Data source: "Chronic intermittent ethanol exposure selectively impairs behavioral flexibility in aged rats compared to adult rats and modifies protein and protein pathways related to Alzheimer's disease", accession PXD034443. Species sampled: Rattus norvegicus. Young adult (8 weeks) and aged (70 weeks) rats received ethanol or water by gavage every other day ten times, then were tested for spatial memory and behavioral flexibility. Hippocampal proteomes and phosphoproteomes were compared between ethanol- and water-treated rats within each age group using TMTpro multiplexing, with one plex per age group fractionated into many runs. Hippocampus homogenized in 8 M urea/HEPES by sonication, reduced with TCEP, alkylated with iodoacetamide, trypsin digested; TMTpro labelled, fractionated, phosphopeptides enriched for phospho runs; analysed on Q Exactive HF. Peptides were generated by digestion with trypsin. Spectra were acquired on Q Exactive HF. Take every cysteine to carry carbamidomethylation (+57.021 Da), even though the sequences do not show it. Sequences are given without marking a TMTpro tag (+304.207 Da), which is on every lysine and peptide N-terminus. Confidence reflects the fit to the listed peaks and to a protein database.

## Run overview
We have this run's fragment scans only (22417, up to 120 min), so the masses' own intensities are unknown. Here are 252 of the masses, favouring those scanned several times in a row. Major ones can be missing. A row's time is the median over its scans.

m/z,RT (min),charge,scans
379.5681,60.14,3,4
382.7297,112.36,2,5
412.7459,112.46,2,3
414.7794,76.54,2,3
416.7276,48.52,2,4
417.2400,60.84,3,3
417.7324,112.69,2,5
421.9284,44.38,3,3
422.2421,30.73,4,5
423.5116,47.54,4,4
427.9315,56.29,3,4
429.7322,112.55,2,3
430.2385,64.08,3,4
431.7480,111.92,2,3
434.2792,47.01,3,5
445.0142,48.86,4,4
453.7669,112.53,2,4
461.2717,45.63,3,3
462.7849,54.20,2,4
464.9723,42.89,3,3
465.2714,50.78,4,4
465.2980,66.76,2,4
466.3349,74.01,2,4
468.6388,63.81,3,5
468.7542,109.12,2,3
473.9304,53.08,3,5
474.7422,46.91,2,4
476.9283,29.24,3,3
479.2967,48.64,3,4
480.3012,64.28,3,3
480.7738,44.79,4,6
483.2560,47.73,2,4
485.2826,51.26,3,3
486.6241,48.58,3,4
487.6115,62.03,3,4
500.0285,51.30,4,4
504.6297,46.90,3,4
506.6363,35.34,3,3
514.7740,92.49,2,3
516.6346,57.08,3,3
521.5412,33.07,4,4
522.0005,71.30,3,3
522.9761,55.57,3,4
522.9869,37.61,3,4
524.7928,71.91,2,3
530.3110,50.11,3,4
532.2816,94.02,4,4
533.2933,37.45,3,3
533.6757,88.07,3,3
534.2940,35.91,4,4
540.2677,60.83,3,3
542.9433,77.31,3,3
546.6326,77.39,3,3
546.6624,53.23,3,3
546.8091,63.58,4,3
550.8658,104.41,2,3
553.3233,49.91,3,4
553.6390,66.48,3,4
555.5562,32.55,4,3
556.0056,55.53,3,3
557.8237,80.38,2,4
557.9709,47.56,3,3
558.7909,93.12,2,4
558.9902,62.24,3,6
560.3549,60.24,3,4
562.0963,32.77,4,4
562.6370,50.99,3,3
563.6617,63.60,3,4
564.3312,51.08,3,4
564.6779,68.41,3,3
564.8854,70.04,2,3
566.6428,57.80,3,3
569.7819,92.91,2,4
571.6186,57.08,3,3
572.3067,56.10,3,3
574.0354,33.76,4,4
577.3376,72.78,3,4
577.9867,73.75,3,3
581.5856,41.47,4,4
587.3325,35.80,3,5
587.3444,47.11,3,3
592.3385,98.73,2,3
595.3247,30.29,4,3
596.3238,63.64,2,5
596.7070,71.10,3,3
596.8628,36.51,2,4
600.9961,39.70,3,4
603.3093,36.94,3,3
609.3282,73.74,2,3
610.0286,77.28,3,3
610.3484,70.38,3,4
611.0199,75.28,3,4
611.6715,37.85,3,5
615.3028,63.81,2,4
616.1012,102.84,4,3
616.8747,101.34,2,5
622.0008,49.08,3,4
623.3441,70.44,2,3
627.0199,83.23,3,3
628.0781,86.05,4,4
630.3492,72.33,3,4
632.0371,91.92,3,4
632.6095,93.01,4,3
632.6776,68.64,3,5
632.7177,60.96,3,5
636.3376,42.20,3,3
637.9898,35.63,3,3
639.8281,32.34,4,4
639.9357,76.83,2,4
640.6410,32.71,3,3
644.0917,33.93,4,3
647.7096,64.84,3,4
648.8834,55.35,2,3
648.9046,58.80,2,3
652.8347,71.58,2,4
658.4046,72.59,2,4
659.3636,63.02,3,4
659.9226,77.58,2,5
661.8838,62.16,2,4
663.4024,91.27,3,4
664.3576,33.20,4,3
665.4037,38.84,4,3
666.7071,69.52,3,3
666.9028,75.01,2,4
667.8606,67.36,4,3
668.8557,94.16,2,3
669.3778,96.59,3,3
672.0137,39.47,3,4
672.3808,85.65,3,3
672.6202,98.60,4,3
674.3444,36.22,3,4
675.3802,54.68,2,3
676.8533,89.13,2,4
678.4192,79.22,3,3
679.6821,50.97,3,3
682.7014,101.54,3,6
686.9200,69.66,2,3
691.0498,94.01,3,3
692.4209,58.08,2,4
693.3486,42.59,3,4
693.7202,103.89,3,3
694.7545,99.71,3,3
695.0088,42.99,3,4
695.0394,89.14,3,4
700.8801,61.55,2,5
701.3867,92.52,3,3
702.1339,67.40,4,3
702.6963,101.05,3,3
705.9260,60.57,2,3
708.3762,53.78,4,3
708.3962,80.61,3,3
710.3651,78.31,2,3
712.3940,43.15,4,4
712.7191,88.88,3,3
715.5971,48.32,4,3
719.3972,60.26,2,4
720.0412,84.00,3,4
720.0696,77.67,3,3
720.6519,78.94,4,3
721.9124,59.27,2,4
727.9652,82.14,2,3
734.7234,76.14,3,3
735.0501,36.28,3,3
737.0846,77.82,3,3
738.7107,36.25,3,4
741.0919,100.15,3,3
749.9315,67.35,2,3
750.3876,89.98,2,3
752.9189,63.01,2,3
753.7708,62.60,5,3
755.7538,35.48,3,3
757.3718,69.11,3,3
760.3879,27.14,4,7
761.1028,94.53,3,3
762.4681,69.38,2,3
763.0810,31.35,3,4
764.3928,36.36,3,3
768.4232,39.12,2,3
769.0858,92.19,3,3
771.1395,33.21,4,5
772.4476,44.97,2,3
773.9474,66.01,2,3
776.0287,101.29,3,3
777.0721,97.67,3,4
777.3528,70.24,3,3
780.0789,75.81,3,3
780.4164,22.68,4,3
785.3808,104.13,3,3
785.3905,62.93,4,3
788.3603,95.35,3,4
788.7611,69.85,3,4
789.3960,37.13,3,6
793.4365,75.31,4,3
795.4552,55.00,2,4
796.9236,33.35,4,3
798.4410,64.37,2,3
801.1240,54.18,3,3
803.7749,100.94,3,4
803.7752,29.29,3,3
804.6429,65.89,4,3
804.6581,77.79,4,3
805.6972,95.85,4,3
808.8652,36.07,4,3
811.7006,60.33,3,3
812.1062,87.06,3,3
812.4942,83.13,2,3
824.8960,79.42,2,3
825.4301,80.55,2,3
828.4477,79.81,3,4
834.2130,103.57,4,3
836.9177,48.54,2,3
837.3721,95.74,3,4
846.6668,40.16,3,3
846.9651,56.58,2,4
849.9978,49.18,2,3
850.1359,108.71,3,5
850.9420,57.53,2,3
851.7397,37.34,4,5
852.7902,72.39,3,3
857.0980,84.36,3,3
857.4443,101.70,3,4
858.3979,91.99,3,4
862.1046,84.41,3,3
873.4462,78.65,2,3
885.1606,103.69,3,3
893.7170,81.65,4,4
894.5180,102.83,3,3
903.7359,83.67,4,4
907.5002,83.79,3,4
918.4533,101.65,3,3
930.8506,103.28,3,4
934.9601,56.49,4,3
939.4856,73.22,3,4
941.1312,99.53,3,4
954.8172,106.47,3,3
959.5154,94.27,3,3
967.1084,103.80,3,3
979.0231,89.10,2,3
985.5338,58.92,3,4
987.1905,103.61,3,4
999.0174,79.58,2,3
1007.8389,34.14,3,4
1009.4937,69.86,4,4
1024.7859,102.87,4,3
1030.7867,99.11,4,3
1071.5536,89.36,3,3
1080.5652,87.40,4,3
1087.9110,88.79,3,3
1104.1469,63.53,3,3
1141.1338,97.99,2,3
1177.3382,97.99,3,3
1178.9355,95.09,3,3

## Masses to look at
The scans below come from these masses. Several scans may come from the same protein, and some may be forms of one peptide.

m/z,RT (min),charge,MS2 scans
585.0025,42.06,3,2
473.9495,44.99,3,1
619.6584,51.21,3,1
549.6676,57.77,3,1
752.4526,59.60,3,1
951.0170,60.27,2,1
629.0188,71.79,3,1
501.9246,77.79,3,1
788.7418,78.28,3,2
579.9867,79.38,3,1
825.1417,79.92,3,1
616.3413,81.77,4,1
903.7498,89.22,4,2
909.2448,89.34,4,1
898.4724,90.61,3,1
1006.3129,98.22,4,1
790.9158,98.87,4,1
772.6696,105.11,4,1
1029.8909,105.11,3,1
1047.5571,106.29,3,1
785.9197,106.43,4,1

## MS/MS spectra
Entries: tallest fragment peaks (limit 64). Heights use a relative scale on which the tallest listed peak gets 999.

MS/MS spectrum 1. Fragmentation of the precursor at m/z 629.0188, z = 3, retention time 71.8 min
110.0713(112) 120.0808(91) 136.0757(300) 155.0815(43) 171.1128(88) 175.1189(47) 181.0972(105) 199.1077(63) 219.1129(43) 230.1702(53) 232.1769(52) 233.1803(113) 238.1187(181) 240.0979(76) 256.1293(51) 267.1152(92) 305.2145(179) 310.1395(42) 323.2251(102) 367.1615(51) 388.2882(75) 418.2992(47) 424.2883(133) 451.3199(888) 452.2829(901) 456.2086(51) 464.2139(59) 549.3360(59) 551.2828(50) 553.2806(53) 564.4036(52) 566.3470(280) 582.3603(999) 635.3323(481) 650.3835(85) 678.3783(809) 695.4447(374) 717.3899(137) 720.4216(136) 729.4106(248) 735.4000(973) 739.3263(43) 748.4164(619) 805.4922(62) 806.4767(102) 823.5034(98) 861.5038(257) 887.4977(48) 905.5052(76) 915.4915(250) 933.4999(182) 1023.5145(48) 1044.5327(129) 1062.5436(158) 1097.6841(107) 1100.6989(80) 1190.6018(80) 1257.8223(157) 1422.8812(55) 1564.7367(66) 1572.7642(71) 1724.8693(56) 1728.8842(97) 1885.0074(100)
Explained peaks:
120.0808 imm F
155.0815 int. GP
171.1128 int. PT-CO
181.0972 int. PT-H2O
199.1077 int. PT
238.1187 int. GPT-H2O
256.1293 int. GPT
305.2145 whole tag
424.2883 a1
451.3199 y1
452.2829 b1
456.2086 int. PTEQ
549.3360 b2
582.3603 y2
650.3835 a3
678.3783 b3
695.4447 y3
717.3899 y10 2+
735.4000 b4
805.4922 y4-H2O
806.4767 y4-NH3
823.5034 y4
905.5052 a6
915.4915 b6-H2O
933.4999 b6
1044.5327 b7-H2O
1062.5436 b7
1190.6018 b8
Suggested sequence: FPEGPTEQLMK - 0.99
Source protein: Bifunctional epoxide hydrolase 2 (Ephx2, P80299)

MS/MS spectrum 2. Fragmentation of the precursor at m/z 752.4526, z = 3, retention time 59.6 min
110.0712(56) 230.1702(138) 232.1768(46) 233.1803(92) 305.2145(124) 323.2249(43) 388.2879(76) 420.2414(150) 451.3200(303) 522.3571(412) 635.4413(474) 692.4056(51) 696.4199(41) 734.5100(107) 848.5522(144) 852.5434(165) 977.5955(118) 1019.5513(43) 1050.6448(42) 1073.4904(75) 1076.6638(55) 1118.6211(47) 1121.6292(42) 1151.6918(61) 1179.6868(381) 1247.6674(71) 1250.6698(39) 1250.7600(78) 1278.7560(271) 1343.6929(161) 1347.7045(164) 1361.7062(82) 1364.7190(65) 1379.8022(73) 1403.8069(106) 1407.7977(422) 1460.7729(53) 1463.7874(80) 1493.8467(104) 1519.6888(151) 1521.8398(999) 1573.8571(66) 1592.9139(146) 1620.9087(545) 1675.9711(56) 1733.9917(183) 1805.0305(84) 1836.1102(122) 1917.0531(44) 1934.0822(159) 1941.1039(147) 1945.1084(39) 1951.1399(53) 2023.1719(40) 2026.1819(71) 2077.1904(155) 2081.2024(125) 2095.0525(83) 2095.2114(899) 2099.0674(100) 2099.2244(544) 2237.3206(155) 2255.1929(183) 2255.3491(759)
Explained peaks:
305.2145 whole tag
420.2414 b1
451.3200 y1
522.3571 y2
635.4413 y3
734.5100 y4
848.5522 y5
852.5434 b2
977.5955 y6
1050.6448 b4
1076.6638 y7
1151.6918 a5
1179.6868 b5
1250.7600 a6
1278.7560 b6
1379.8022 a7
1403.8069 y10
1407.7977 b7
1493.8467 a8
1521.8398 b8
1592.9139 a9
1620.9087 b9
1733.9917 b10
1805.0305 b11
1836.1102 y11
2255.3491 precursor
Suggested sequence: DKPTEVENVLAK - 0.99
Source protein: a variant or close relative of 6-phosphofructo-2-kinase/fructose-2,6-bisphosphatase 2 (Pfkfb2, Q9JJH5)

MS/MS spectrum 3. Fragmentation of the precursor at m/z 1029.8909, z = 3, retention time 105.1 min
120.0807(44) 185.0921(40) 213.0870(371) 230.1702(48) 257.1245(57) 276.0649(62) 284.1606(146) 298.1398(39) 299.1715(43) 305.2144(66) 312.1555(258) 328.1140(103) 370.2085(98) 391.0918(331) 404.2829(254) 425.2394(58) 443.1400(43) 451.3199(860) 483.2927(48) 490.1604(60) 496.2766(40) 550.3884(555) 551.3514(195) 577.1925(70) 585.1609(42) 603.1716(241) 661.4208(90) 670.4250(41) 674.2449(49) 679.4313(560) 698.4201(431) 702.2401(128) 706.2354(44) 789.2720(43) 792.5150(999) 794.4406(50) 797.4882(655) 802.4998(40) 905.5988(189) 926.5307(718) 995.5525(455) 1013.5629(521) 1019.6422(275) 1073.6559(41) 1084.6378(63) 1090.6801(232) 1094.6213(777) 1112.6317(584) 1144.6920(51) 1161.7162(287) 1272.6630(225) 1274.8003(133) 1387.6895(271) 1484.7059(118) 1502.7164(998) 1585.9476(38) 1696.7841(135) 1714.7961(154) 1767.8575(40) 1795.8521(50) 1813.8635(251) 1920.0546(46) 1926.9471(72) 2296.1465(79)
Explained peaks:
120.0807 imm F
185.0921 int. DP-CO
213.0870 int. DP
257.1245 int. AAN
276.0649 int. CD
299.1715 int. ANI
305.2144 whole tag
312.1555 int. PDV
328.1140 int. DDP
370.2085 int. IAAN
391.0918 int. CDD
404.2829 b1
425.2394 int. PDVI
443.1400 int. DDPD
451.3199 y1
490.1604 int. VCDD
496.2766 int. PDVIA
550.3884 y2
551.3514 b2
661.4208 y3-H2O
670.4250 a3
679.4313 y3
698.4201 b3
792.5150 y4
797.4882 b4
905.5988 y5
926.5307 b5
995.5525 b6-H2O
1013.5629 b6
1019.6422 y6
1073.6559 y7-NH3
1084.6378 a7
1090.6801 y7
1094.6213 b7-H2O
1112.6317 b7
1144.6920 y8-NH3
1161.7162 y8
1272.6630 b8
1274.8003 y9
1387.6895 b9
1484.7059 b10-H2O
1502.7164 b10
1585.9476 y12
1696.7841 b12-H2O
1714.7961 b12
1795.8521 b13-H2O
1813.8635 b13
1926.9471 b14
2296.1465 b18
Suggested sequence: VFFVESVCDDPDVIAANILEVK - 0.99
Source protein: 6-phosphofructo-2-kinase/fructose-2,6-bisphosphatase 2 (Pfkfb2, Q9JJH5)

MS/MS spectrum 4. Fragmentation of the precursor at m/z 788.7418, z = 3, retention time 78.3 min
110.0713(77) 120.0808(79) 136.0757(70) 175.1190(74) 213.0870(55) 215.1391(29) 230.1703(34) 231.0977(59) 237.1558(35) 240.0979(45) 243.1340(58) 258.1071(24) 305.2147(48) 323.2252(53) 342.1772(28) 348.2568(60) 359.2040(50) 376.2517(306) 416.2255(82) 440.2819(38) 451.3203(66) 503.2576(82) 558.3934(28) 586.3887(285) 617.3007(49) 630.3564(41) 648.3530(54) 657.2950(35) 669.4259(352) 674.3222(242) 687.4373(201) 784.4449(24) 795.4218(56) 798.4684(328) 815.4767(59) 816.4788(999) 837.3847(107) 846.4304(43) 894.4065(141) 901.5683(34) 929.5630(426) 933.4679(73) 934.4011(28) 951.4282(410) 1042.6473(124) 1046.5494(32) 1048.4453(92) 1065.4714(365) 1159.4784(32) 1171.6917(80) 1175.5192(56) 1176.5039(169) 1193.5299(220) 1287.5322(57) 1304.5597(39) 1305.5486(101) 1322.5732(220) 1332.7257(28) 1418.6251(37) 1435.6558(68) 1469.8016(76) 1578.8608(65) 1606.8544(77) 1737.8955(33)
Explained peaks:
136.0757 imm Y
175.1190 y1
213.0870 int. TE-H2O
215.1391 int. IT
231.0977 int. TE
240.0979 int. EQ-H2O
243.1340 int. EL
258.1071 int. EQ
305.2147 whole tag
342.1772 y3-NH3
348.2568 a1
359.2040 y3
376.2517 b1
416.2255 y4
503.2576 y5
558.3934 a3
586.3887 b3
617.3007 y6
657.2950 y7-NH3
669.4259 b4-H2O
674.3222 y7
687.4373 b4
798.4684 b5-H2O
816.4788 b5
837.3847 y8
894.4065 y9
901.5683 a6
929.5630 b6
934.4011 y10-NH3
951.4282 y10
1042.6473 b7
1048.4453 y11-NH3
1065.4714 y11
1171.6917 b8
1175.5192 y12-H2O
1176.5039 y12-NH3
1193.5299 y12
1304.5597 y13-H2O
1305.5486 y13-NH3
1322.5732 y13
1418.6251 y14-NH3
1435.6558 y14
Suggested sequence: APITELLEQNGGYGNSGPSR - 0.99
Source protein: Cyclin-G-associated kinase (Gak, P97874)

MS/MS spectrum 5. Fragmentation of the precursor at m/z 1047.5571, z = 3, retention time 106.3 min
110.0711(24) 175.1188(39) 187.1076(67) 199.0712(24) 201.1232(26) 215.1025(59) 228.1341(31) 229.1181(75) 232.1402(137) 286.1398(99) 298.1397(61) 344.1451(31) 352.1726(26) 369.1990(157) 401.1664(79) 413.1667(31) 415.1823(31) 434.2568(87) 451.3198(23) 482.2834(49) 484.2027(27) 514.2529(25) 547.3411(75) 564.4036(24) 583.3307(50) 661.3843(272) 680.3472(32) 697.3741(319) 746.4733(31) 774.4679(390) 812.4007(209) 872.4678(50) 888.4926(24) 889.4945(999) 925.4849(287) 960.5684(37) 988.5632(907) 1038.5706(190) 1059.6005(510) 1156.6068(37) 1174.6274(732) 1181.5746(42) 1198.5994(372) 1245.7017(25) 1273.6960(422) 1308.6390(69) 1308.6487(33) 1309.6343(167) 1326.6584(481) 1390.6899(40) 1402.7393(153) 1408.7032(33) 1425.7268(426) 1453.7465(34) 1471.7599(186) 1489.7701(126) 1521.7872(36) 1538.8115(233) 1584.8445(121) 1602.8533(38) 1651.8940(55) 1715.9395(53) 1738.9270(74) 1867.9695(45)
Explained peaks:
110.0711 imm H
175.1188 y1
187.1076 int. DV-CO
201.1232 int. SL
215.1025 int. DV
228.1341 int. LN
229.1181 int. ID
232.1402 y2
286.1398 int. DVA
344.1451 int. DVE
352.1726 y3-NH3
369.1990 y3
401.1664 int. DVAD
415.1823 int. ADVE
434.2568 b1
482.2834 y4
547.3411 b2
583.3307 y5
661.3843 b3
680.3472 y6-NH3
697.3741 y6
746.4733 a4
774.4679 b4
812.4007 y7
872.4678 b5-NH3
889.4945 b5
925.4849 y8
960.5684 a6
988.5632 b6
1038.5706 y9
1059.6005 b7
1156.6068 b8-H2O
1174.6274 b8
1181.5746 y10-NH3
1198.5994 y10
1245.7017 a9
1273.6960 b9
1308.6487 y11-H2O
1309.6343 y11-NH3
1326.6584 y11
1402.7393 b10
1408.7032 y12-NH3
1425.7268 y12
1471.7599 b11-H2O
1489.7701 b11
1521.7872 y13-NH3
1538.8115 y13
1584.8445 b12-H2O
1602.8533 b12
1651.8940 y14
1715.9395 b13
1738.9270 y15
1867.9695 y16
Suggested sequence: ELNIDVADVESLLVQCILDNTIHGR - 0.99
Source protein: COP9 signalosome complex subunit 2 (Cops2, P61203)

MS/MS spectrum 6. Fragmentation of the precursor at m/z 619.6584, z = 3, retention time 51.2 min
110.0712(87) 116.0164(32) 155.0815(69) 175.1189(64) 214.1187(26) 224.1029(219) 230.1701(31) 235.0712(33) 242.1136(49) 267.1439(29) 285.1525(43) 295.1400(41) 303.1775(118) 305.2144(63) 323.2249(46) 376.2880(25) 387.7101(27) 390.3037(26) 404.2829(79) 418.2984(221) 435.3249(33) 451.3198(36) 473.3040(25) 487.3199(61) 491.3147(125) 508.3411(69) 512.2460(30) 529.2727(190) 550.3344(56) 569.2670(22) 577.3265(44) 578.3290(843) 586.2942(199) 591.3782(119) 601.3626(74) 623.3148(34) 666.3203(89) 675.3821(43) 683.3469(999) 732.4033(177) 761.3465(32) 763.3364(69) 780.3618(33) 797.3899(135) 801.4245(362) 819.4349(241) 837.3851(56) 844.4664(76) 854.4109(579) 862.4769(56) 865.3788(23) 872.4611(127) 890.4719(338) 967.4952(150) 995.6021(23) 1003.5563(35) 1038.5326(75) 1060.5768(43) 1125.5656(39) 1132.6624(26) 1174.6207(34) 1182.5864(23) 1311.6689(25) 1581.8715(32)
Explained peaks:
155.0815 int. PG
175.1189 y1
224.1029 int. PGS-H2O
242.1136 int. PGS
303.1775 y2
305.2144 whole tag
390.3037 a1
418.2984 b1
512.2460 y4-NH3
529.2727 y4
550.3344 a2
569.2670 y5-NH3
578.3290 b2
586.2942 y5
666.3203 y6-NH3
675.3821 b3
683.3469 y6
732.4033 b4
780.3618 y7-NH3
797.3899 y7
801.4245 b5-H2O
819.4349 b5
837.3851 y8-NH3
854.4109 y8
862.4769 a6
872.4611 b6-H2O
890.4719 b6
967.4952 y9
1003.5563 b7
1038.5326 y10
1060.5768 b8
1125.5656 y11
1174.6207 b9
1182.5864 y12
1311.6689 b11-NH3
Suggested sequence: LCPGSALGNPGPEQR - 0.99
Source protein: Anion exchange protein 3 (Slc4a3, P23348)

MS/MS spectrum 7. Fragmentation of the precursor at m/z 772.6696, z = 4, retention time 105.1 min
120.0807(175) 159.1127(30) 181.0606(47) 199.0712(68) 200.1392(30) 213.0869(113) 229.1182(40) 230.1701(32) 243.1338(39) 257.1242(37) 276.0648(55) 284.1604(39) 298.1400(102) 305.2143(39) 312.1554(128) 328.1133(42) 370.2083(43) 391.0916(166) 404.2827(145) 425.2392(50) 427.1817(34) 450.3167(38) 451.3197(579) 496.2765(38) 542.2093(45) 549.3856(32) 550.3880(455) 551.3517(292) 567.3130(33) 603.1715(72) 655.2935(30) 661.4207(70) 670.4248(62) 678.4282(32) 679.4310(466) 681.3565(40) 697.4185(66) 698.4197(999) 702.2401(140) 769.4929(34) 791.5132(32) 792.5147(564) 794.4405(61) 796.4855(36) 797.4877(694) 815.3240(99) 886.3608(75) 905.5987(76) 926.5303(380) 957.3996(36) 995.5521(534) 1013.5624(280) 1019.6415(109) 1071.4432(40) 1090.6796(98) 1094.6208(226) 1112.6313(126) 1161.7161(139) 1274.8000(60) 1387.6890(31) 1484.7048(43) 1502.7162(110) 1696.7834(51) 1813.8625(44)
Same neutral mass as scan 3, at another charge and at about the same time. The peaks in common include scan 3's y2, y3, y4, y5, y6, y7, y8 and y9.
Explained peaks:
120.0807 imm F
213.0869 int. DP
229.1182 int. VE
243.1338 int. LE
257.1242 int. AAN
276.0648 int. CD
305.2143 whole tag
312.1554 int. PDV
328.1133 int. DDP
370.2083 int. IAAN
391.0916 int. CDD
404.2827 b1
425.2392 int. PDVI
427.1817 int. DPDV
451.3197 y1
496.2765 int. PDVIA
550.3880 y2
551.3517 b2
567.3130 int. PDVIAA
661.4207 y3-H2O
670.4248 a3
678.4282 y10-H2O 2+
679.4310 y3
698.4197 b3
769.4929 a4
792.5147 y4
797.4877 b4
905.5987 y5
926.5303 b5
995.5521 b6-H2O
1013.5624 b6
1019.6415 y6
1090.6796 y7
1094.6208 b7-H2O
1112.6313 b7
1161.7161 y8
1274.8000 y9
1387.6890 b9
1484.7048 b10-H2O
1502.7162 b10
1696.7834 b12-H2O
1813.8625 b13
Suggested sequence: VFFVESVCDDPDVIAANILEVK - 0.99
Source protein: 6-phosphofructo-2-kinase/fructose-2,6-bisphosphatase 2 (Pfkfb2, Q9JJH5)

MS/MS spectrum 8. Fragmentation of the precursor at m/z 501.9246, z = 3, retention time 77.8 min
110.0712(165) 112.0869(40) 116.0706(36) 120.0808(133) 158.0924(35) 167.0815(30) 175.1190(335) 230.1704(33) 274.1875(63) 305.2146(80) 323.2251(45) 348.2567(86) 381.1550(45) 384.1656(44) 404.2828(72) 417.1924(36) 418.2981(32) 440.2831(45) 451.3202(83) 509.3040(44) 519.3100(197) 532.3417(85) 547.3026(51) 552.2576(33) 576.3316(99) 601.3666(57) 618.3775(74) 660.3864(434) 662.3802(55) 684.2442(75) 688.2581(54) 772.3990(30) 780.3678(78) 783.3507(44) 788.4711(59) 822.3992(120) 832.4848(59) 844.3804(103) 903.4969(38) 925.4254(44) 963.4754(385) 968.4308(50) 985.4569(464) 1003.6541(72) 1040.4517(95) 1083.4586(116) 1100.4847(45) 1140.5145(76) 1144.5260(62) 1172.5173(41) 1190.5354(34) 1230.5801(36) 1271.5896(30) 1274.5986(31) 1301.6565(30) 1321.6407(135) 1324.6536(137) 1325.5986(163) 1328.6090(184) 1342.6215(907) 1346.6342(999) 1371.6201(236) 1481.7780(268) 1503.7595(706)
Explained peaks:
112.0869 imm R-NH3
158.0924 y1-NH3
175.1190 y1
274.1875 y2
305.2146 whole tag
404.2828 b1
417.1924 y3-NH3
519.3100 b2
547.3026 y4
576.3316 b3
660.3864 y5
780.3678 y6-NH3
844.3804 b5
968.4308 y8-NH3
985.4569 y8
1083.4586 y9-NH3
1100.4847 y9
1230.5801 b8
1503.7595 precursor
Suggested sequence: VDGMDILCVR, carrying a sodium ion in place of a proton (+21.982 Da) at an undetermined site - 0.90
Source protein: Pyruvate dehydrogenase E1 component subunit alpha, somatic form, mitochondrial (Pdha1, P26284)

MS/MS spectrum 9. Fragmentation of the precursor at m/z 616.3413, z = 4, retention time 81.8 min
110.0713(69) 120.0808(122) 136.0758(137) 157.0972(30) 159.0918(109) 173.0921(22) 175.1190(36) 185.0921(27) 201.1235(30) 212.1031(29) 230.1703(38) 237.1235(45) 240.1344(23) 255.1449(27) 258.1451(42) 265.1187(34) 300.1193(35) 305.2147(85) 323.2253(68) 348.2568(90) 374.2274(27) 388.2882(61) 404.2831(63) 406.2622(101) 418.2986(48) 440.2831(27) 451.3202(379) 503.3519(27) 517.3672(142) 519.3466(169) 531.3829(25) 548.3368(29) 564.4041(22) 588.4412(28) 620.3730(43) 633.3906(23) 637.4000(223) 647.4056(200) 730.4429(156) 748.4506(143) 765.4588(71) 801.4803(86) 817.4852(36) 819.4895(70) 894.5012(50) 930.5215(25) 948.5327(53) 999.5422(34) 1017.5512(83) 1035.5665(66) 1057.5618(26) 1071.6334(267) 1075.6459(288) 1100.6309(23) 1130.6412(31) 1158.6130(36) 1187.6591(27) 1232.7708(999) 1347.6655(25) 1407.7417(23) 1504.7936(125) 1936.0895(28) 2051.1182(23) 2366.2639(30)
Explained peaks:
136.0758 imm Y
157.0972 int. GV
159.0918 imm W
173.0921 int. TA
201.1235 int. SL
237.1235 int. TY-CO
240.1344 int. SLG-H2O
258.1451 int. SLG
265.1187 int. TY
305.2147 whole tag
406.2622 b1
451.3202 y1
519.3466 b2
620.3730 y2-NH3
637.4000 y2
647.4056 b3
730.4429 b4-H2O
748.4506 b4
765.4588 y3
801.4803 b5-H2O
819.4895 b5
894.5012 y4
930.5215 b6-H2O
948.5327 b6
1017.5512 b7-H2O
1035.5665 b7
1057.5618 y5
1130.6412 b8-H2O
1158.6130 y6
1187.6591 b9-H2O
Suggested sequence: TIQTAESLGVTYEQWK - 0.99
Source protein: 6-phosphofructo-2-kinase/fructose-2,6-bisphosphatase 2 (Pfkfb2, Q9JJH5)

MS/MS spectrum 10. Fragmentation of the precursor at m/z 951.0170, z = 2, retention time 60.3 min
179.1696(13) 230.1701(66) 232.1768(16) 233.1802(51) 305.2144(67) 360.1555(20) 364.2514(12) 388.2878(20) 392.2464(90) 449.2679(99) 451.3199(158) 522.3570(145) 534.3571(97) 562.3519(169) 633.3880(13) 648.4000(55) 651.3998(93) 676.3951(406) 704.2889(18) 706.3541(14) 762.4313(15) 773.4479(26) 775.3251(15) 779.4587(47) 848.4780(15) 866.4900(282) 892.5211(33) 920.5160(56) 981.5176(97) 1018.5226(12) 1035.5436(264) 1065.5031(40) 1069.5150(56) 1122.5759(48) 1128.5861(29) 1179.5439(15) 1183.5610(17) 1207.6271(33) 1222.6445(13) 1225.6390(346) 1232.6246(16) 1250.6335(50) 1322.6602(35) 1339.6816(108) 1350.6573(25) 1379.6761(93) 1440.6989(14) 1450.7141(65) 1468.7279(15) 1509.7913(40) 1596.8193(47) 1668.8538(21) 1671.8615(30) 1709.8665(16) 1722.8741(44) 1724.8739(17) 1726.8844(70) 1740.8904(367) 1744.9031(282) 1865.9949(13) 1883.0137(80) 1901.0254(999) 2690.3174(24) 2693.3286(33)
Explained peaks:
305.2144 whole tag
360.1555 int. PFD
364.2514 a1
392.2464 b1
449.2679 b2
451.3199 y1
522.3570 y2
534.3571 a3
562.3519 b3
633.3880 y3-H2O
648.4000 a4
651.3998 y3
676.3951 b4
704.2889 int. PFDSQE
762.4313 y4-NH3
773.4479 b5
779.4587 y4
848.4780 y5-H2O
866.4900 y5
892.5211 a6
920.5160 b6
981.5176 y6
1018.5226 b7-NH3
1035.5436 b7
1122.5759 b8
1128.5861 y7
1207.6271 y8-H2O
1222.6445 a9
1225.6390 y8
1232.6246 b9-H2O
1250.6335 b9
1322.6602 y9-NH3
1339.6816 y9
1379.6761 b10
1450.7141 b11
1509.7913 y11
1901.0254 precursor
Suggested sequence: SGINPFDSQEAK - 0.99
Source protein: COP9 signalosome complex subunit 2 (Cops2, P61203)

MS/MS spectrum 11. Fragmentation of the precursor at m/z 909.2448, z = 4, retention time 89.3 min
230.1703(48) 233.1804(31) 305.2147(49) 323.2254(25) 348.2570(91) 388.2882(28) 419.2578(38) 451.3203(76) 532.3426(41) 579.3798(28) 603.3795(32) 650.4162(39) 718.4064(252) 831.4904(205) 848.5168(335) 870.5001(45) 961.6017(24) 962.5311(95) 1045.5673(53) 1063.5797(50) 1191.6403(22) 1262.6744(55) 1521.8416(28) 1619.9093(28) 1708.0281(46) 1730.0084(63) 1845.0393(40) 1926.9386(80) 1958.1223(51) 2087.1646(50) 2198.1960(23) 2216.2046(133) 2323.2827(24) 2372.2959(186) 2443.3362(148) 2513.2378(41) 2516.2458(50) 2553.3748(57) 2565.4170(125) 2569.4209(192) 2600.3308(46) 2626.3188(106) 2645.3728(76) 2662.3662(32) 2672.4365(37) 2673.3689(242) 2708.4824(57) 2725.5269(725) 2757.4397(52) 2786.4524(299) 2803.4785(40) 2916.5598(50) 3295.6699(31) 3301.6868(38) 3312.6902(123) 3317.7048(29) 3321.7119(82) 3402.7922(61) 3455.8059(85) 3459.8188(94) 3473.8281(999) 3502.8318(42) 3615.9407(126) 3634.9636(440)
Explained peaks: none
Suggested sequence: none found

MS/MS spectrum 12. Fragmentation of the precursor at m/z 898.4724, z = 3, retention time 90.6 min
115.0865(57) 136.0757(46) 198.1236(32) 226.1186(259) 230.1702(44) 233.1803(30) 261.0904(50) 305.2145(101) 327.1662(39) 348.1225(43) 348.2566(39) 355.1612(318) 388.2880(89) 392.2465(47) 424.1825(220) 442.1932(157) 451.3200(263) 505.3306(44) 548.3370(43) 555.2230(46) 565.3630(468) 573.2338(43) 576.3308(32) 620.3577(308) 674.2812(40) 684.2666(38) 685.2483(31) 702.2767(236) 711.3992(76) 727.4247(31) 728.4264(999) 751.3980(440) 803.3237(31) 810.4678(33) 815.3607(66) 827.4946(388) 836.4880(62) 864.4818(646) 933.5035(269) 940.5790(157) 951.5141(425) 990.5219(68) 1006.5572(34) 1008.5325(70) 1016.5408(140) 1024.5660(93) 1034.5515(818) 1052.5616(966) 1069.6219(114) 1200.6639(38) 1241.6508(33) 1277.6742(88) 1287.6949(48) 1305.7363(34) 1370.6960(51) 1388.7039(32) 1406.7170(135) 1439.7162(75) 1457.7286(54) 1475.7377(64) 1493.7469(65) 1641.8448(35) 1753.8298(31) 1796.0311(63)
Explained peaks:
136.0757 imm Y
198.1236 int. PQ-CO
226.1186 int. PQ
261.0904 int. ME
305.2145 whole tag
327.1662 int. TPQ
348.1225 int. ESM
355.1612 int. PQE
392.2465 b1
442.1932 int. PQES
451.3200 y1
505.3306 b2
548.3370 y2-NH3
565.3630 y2
573.2338 int. PQESM
620.3577 b3
702.2767 int. PQESME
711.3992 y3-NH3
728.4264 y3
751.3980 b4
810.4678 y4-NH3
827.4946 y4
836.4880 a5
864.4818 b5
933.5035 b6-H2O
940.5790 y5
951.5141 b6
1024.5660 a7
1034.5515 b7-H2O
1052.5616 b7
1069.6219 y6
1200.6639 y7
1277.6742 b9
1287.6949 y8
1388.7039 b10-H2O
1406.7170 b10
1475.7377 b11-H2O
1493.7469 b11
1641.8448 y11
1753.8298 b13
Suggested sequence: SLDMLSTPQESMELVYNK - 0.99
Source protein: Dynein cytoplasmic 1 intermediate chain 1D (A0A173DW41)

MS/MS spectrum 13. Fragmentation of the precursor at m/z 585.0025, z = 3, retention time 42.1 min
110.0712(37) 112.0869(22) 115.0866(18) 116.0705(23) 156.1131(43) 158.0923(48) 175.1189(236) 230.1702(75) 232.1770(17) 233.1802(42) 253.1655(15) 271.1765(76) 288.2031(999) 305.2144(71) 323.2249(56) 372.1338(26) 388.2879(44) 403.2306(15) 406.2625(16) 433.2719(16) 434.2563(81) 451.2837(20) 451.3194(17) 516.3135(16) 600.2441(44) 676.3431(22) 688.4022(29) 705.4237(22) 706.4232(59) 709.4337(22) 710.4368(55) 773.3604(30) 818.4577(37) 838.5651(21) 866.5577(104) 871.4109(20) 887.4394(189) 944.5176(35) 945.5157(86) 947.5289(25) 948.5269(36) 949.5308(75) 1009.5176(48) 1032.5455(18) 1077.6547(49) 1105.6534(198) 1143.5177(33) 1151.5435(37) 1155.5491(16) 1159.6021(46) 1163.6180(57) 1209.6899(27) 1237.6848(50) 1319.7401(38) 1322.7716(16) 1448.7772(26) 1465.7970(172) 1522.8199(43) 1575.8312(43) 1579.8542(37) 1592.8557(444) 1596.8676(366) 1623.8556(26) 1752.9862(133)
Explained peaks:
112.0869 imm R-NH3
158.0923 y1-NH3
175.1189 y1
271.1765 y2-NH3
288.2031 y2
305.2144 whole tag
372.1338 int. PNC
403.2306 y3
406.2625 a1
434.2563 b1
516.3135 y4
600.2441 int. PNCLD
676.3431 y5
773.3604 y6-NH3
838.5651 a2
866.5577 b2
887.4394 y7
1077.6547 b4
1209.6899 a5
1237.6848 b5
1319.7401 y8
1448.7772 b7-NH3
1465.7970 b7
1752.9862 precursor
Suggested sequence: EKPNCLDLR - 0.99
Source protein: GDNF family receptor alpha-2 (Gfra2, O35977)

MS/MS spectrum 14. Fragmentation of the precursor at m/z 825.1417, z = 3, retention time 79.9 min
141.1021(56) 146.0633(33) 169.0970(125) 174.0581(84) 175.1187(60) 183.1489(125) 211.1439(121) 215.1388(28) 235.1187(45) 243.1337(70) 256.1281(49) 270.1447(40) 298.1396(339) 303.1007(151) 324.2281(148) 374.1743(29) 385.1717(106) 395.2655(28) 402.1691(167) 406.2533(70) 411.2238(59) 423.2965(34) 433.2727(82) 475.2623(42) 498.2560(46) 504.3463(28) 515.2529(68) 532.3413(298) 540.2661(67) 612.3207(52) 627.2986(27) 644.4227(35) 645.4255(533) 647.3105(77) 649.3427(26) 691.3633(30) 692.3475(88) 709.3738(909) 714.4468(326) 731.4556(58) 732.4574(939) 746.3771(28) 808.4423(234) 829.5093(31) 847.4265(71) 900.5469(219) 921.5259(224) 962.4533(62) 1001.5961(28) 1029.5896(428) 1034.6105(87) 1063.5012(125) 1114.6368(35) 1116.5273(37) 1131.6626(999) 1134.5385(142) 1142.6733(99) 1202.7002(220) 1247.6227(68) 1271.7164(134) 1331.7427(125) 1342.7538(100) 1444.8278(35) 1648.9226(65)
Explained peaks:
141.1021 int. PA-CO
169.0970 int. PA
175.1187 y1
183.1489 int. PI-CO
211.1439 int. PI
215.1388 int. EL-CO
235.1187 int. PH
243.1337 int. EL
256.1281 int. SPA
298.1396 int. PAE
324.2281 int. PIL
385.1717 int. SPAE
395.2655 int. APIL
411.2238 int. PAEL
423.2965 int. PILV
433.2727 b2
475.2623 y4
504.3463 a3
532.3413 b3
540.2661 int. PAELE
612.3207 y5
645.4255 b4
691.3633 y6-H2O
692.3475 y6-NH3
709.3738 y6
714.4468 b5-H2O
732.4574 b5
808.4423 y7
829.5093 b6
900.5469 b7
921.5259 y8
1001.5961 a8
1029.5896 b8
1034.6105 y9
1114.6368 y10-NH3
1131.6626 y10
1142.6733 b9
1202.7002 y11
1271.7164 b10
1331.7427 y12
1342.7538 b11
1444.8278 y13
Suggested sequence: GAVISPAELEAPILVPHTAQR - 0.99
Source protein: Vacuolar protein sorting-associated protein 52 homolog (Vps52, O55166)

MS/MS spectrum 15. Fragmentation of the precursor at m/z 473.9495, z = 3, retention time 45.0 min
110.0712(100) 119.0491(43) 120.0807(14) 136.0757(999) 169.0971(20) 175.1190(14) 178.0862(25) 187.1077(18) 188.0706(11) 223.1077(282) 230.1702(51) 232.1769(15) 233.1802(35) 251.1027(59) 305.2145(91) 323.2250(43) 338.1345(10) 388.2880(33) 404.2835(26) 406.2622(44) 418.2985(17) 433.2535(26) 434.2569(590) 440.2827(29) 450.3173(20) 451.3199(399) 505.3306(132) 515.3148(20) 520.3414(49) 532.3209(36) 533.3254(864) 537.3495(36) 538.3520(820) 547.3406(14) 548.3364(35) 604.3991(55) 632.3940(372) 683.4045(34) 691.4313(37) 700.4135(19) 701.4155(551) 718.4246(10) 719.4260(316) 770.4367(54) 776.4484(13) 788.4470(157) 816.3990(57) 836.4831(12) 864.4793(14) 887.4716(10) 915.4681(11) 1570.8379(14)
Explained peaks:
136.0757 imm Y
169.0971 int. VS-H2O
187.1077 int. VS
223.1077 int. SY-CO
251.1027 int. SY
305.2145 whole tag
338.1345 int. SYS
406.2622 a1
434.2569 b1
451.3199 y1
505.3306 a2
515.3148 b2-H2O
520.3414 y2-H2O
533.3254 b2
538.3520 y2
604.3991 a3
632.3940 b3
683.4045 y3-H2O
691.4313 a4
701.4155 y3
719.4260 b4
770.4367 y4-H2O
788.4470 y4
864.4793 b5-H2O
Suggested sequence: EVVSYSK - 0.99
Source protein: Dynein cytoplasmic 1 intermediate chain 1D (A0A173DW41)

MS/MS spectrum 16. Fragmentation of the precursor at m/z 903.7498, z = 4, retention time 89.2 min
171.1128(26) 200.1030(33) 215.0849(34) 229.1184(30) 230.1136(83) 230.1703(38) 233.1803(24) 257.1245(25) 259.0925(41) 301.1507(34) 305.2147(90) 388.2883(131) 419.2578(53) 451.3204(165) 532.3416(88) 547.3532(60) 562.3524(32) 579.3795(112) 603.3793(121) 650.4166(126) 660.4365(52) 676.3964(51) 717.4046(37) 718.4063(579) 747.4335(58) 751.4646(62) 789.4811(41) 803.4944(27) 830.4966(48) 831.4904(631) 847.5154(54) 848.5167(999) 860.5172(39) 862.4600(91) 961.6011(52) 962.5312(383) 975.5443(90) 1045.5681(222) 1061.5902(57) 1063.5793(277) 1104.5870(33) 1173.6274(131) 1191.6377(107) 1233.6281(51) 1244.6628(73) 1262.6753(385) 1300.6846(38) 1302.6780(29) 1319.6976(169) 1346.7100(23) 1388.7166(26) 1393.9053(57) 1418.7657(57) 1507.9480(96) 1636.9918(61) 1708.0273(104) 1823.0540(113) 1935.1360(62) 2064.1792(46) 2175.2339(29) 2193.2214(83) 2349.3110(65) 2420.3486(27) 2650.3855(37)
Explained peaks:
200.1030 int. QA
229.1184 int. DL
230.1136 int. TQ
257.1245 int. QAG
259.0925 int. EE
301.1507 int. TQA
305.2147 whole tag
419.2578 b1
451.3204 y1
532.3416 b2
547.3532 int. NK
562.3524 y2-NH3
579.3795 y2
603.3793 b3
650.4166 y3
660.4365 int. NKI
676.3964 int. ENK
718.4063 b4
747.4335 int. AENK
751.4646 y4
789.4811 int. ENKI
803.4944 a5
831.4904 b5
848.5167 y5
961.6011 y6
962.5312 b6
1045.5681 b7-H2O
1063.5793 b7
1173.6274 b8-H2O
1191.6377 b8
1244.6628 b9-H2O
1262.6753 b9
1302.6780 b10-NH3
1319.6976 b10
1393.9053 y7
1418.7657 b11
1507.9480 y8
1636.9918 y9
1708.0273 y10
1823.0540 y11
Suggested sequence: NIADLMTQAGVEELDAENKIPTAQK - 0.99
Source protein: Heat shock factor-binding protein 1 (Hsbp1, Q8K3X8)

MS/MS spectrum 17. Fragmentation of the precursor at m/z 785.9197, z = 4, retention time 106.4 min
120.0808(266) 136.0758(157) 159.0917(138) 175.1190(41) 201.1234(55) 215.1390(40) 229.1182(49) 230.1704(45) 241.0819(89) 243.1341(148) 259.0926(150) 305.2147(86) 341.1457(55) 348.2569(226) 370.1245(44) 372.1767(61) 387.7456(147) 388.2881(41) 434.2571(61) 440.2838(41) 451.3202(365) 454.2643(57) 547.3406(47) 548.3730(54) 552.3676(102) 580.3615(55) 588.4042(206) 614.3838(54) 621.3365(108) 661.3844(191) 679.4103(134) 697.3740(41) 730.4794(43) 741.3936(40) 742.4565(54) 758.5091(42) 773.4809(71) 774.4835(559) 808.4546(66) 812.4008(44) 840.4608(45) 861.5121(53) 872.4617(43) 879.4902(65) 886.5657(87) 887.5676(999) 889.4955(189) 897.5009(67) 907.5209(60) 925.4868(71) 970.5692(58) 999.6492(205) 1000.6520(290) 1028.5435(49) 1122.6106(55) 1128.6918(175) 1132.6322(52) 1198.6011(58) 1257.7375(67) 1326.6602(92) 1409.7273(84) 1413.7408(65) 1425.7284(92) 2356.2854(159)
The same neutral mass as scan 5, in a different charge state and at about the same time. Shared peaks include scan 5's b5, y1, y6, y7, y8, y10, y11 and y12.
Explained peaks:
175.1190 y1
305.2147 whole tag
434.2571 b1
547.3406 b2
661.3844 b3
697.3740 y6
812.4008 y7
872.4617 b5-NH3
889.4955 b5
925.4868 y8
1198.6011 y10
1326.6602 y11
1425.7284 y12
Suggested sequence: ELNIDVADVESLLVQCILDNTIHGR - 0.99
Source protein: COP9 signalosome complex subunit 2 (Cops2, P61203)

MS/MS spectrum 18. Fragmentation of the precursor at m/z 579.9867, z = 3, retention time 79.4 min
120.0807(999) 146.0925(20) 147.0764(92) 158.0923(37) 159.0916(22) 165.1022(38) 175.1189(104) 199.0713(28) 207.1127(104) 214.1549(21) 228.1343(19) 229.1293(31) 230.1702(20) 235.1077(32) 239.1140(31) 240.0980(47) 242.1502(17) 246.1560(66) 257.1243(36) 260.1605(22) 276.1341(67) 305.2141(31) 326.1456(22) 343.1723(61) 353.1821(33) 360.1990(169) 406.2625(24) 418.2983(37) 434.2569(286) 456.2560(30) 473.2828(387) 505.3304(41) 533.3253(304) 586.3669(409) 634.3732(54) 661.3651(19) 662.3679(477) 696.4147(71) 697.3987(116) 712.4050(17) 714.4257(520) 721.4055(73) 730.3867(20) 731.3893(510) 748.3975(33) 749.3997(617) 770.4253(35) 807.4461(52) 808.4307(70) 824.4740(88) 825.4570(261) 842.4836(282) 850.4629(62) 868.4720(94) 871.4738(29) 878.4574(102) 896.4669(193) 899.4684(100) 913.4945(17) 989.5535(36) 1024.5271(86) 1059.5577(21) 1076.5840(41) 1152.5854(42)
Explained peaks:
120.0807 imm F
158.0923 y1-NH3
175.1189 y1
207.1127 int. SF-CO
214.1549 int. QL-CO
228.1343 int. LN
229.1293 y2-NH3
235.1077 int. SF
242.1502 int. QL
246.1560 y2
257.1243 int. QQ
276.1341 int. FQ
305.2141 whole tag
343.1723 y3-NH3
360.1990 y3
406.2625 a1
434.2569 b1
456.2560 y4-NH3
473.2828 y4
505.3304 a2
533.3253 b2
586.3669 y5
634.3732 a3
662.3679 b3
697.3987 y6-NH3
714.4257 y6
721.4055 a4
731.3893 b4-H2O
749.3997 b4
825.4570 y7-NH3
842.4836 y7
868.4720 a5
878.4574 b5-H2O
896.4669 b5
989.5535 y8
1024.5271 b6
1059.5577 y9-NH3
1076.5840 y9
1152.5854 b7
Suggested sequence: EVESFQQLLNAR - 0.99
Source protein: Vacuolar protein sorting-associated protein 52 homolog (Vps52, O55166)

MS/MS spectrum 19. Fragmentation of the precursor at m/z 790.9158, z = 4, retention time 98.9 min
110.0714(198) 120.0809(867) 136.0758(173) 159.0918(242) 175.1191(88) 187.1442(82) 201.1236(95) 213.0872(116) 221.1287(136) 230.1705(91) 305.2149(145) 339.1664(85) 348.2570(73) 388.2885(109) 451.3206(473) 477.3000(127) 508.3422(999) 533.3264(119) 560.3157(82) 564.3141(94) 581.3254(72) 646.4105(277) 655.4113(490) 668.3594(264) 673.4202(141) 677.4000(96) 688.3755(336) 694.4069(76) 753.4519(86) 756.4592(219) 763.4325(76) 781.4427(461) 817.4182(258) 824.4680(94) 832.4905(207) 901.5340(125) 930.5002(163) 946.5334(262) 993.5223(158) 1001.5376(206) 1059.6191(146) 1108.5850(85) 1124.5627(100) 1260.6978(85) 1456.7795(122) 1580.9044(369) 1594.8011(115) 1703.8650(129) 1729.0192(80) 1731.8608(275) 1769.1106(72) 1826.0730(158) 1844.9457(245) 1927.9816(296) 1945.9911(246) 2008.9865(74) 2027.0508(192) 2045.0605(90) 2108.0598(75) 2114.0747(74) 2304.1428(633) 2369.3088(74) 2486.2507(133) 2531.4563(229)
Explained peaks:
159.0918 imm W
175.1191 y1
305.2149 whole tag
533.3264 b2
560.3157 y5
646.4105 b3
688.3755 y7
817.4182 y8
832.4905 b4
930.5002 y9
946.5334 b5
1001.5376 y10
1059.6191 b6
1260.6978 b8
1456.7795 y15
Suggested sequence: LDLWNLNSDTEVPTASVAIEGASALNR - 0.99
Source protein: Dynein cytoplasmic 1 intermediate chain 1D (A0A173DW41)

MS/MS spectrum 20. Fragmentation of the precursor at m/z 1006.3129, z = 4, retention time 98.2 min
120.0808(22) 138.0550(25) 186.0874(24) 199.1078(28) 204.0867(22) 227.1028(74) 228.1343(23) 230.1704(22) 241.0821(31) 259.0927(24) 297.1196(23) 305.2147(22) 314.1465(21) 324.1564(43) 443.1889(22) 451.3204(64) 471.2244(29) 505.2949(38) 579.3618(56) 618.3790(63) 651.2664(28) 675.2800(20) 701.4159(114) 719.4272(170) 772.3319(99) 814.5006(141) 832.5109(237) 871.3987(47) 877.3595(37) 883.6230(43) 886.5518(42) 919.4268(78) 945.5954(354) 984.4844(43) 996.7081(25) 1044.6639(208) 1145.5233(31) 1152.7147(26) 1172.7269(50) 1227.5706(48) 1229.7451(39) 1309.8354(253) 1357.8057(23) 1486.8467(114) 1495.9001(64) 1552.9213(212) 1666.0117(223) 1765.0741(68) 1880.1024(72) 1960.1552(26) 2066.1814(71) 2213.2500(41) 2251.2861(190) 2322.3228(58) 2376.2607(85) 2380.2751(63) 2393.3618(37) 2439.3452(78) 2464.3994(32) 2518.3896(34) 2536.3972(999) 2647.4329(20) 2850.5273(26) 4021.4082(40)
Explained peaks:
120.0808 imm F
186.0874 int. QG
199.1078 int. EP-CO
227.1028 int. EP
228.1343 int. VQ
305.2147 whole tag
314.1465 int. QGQ
324.1564 int. EPP
443.1889 int. QGQE
451.3204 y1
471.2244 int. PPEF
505.2949 b2
618.3790 b3
675.2800 int. PEFWD
701.4159 b4-H2O
719.4272 b4
772.3319 int. PPEFWD
814.5006 b5-H2O
832.5109 b5
883.6230 y2
945.5954 b6
996.7081 y3
1044.6639 b7
1172.7269 b8
1229.7451 b9
1309.8354 y6
1357.8057 b10
1486.8467 b11
1495.9001 y8
1552.9213 y9
1666.0117 y10
1765.0741 y11
1880.1024 y12
2066.1814 y13
2213.2500 y14
2439.3452 y16
2518.3896 y17-H2O
2536.3972 y17
2647.4329 y18-H2O
2850.5273 y20
Suggested sequence: AEITLLVQGQEPPEFWDVLGGEPSEIKK - 0.99
Source protein: Protein flightless-1 homolog (Flii, Q5RKI5)

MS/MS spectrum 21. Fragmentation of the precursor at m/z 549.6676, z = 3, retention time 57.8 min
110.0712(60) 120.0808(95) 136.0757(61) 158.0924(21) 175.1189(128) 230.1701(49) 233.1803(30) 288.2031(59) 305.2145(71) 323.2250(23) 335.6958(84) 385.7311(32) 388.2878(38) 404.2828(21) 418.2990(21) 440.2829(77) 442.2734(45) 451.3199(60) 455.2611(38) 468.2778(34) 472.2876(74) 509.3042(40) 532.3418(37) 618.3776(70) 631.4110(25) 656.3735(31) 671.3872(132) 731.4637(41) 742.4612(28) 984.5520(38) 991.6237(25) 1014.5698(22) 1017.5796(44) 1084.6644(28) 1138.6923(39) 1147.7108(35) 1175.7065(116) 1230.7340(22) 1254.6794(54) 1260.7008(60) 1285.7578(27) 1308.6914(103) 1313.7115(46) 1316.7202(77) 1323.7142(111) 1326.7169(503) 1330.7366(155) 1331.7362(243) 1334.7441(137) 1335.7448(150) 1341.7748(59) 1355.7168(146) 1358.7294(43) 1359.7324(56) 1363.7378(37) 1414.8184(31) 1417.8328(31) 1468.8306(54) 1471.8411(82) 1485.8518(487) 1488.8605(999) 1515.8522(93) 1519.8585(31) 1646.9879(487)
Explained peaks:
120.0808 imm F
158.0924 y1-NH3
175.1189 y1
288.2031 y2
305.2145 whole tag
455.2611 y4-NH3
472.2876 y4
509.3042 b2
656.3735 b3
991.6237 y6
1138.6923 y7
1147.7108 a5
1175.7065 b5
1285.7578 y8
1341.7748 b7-H2O
1646.9879 precursor
Suggested sequence: GFFSKPSLR - 0.90
Source protein: Vacuolar protein sorting-associated protein 52 homolog (Vps52, O55166)

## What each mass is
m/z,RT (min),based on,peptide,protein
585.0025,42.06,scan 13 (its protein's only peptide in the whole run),EKPNCLDLR,Gfra2 (rests on one peptide)
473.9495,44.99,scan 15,EVVSYSK,Dynein cytoplasmic 1 intermediate chain 1D (A0A173DW41)
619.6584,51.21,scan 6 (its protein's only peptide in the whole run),LCPGSALGNPGPEQR,Slc4a3 (rests on one peptide)
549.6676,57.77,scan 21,GFFSKPSLR,Vps52
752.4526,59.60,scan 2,DKPTEVENVLAK,a variant or close relative of Pfkfb2
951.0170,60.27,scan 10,SGINPFDSQEAK,Cops2
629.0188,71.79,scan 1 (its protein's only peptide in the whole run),FPEGPTEQLMK,Ephx2 (rests on one peptide)
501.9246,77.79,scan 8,VDGMDILCVR with a sodium ion in place of a proton (+21.982 Da) (unlocalised),Pdha1
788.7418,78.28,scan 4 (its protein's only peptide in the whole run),APITELLEQNGGYGNSGPSR,Gak (rests on one peptide)
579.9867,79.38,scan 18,EVESFQQLLNAR,Vps52
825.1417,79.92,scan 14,GAVISPAELEAPILVPHTAQR,Vps52
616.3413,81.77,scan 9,TIQTAESLGVTYEQWK,Pfkfb2
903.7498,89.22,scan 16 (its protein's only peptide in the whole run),NIADLMTQAGVEELDAENKIPTAQK,Hsbp1 (rests on one peptide)
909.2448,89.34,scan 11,unassigned,-
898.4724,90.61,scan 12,SLDMLSTPQESMELVYNK,Dynein cytoplasmic 1 intermediate chain 1D (A0A173DW41)
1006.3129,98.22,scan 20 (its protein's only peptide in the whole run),AEITLLVQGQEPPEFWDVLGGEPSEIKK,Flii (rests on one peptide)
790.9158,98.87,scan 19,LDLWNLNSDTEVPTASVAIEGASALNR,Dynein cytoplasmic 1 intermediate chain 1D (A0A173DW41)
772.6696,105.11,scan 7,VFFVESVCDDPDVIAANILEVK,Pfkfb2
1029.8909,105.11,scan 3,VFFVESVCDDPDVIAANILEVK,Pfkfb2
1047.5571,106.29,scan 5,ELNIDVADVESLLVQCILDNTIHGR,Cops2
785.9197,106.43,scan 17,ELNIDVADVESLLVQCILDNTIHGR,Cops2

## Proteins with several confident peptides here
- Scans 2, 3, 7 and 9: 3 peptides of 6-phosphofructo-2-kinase/fructose-2,6-bisphosphatase 2 (Pfkfb2, Q9JJH5) or of its close relatives.
- Scans 5, 10 and 17: 2 peptides of COP9 signalosome complex subunit 2 (Cops2, P61203). These scans cover residues 289-300 and 377-401 of its 443 residues.
- Scans 12, 15 and 19: 3 peptides of Dynein cytoplasmic 1 intermediate chain 1D (A0A173DW41). These scans cover residues 123-129, 331-348 and 469-495 of its 563 residues.
- Scans 14, 18 and 21: 3 peptides of Vacuolar protein sorting-associated protein 52 homolog (Vps52, O55166). These scans cover residues 331-339, 351-371 and 585-596 of its 723 residues.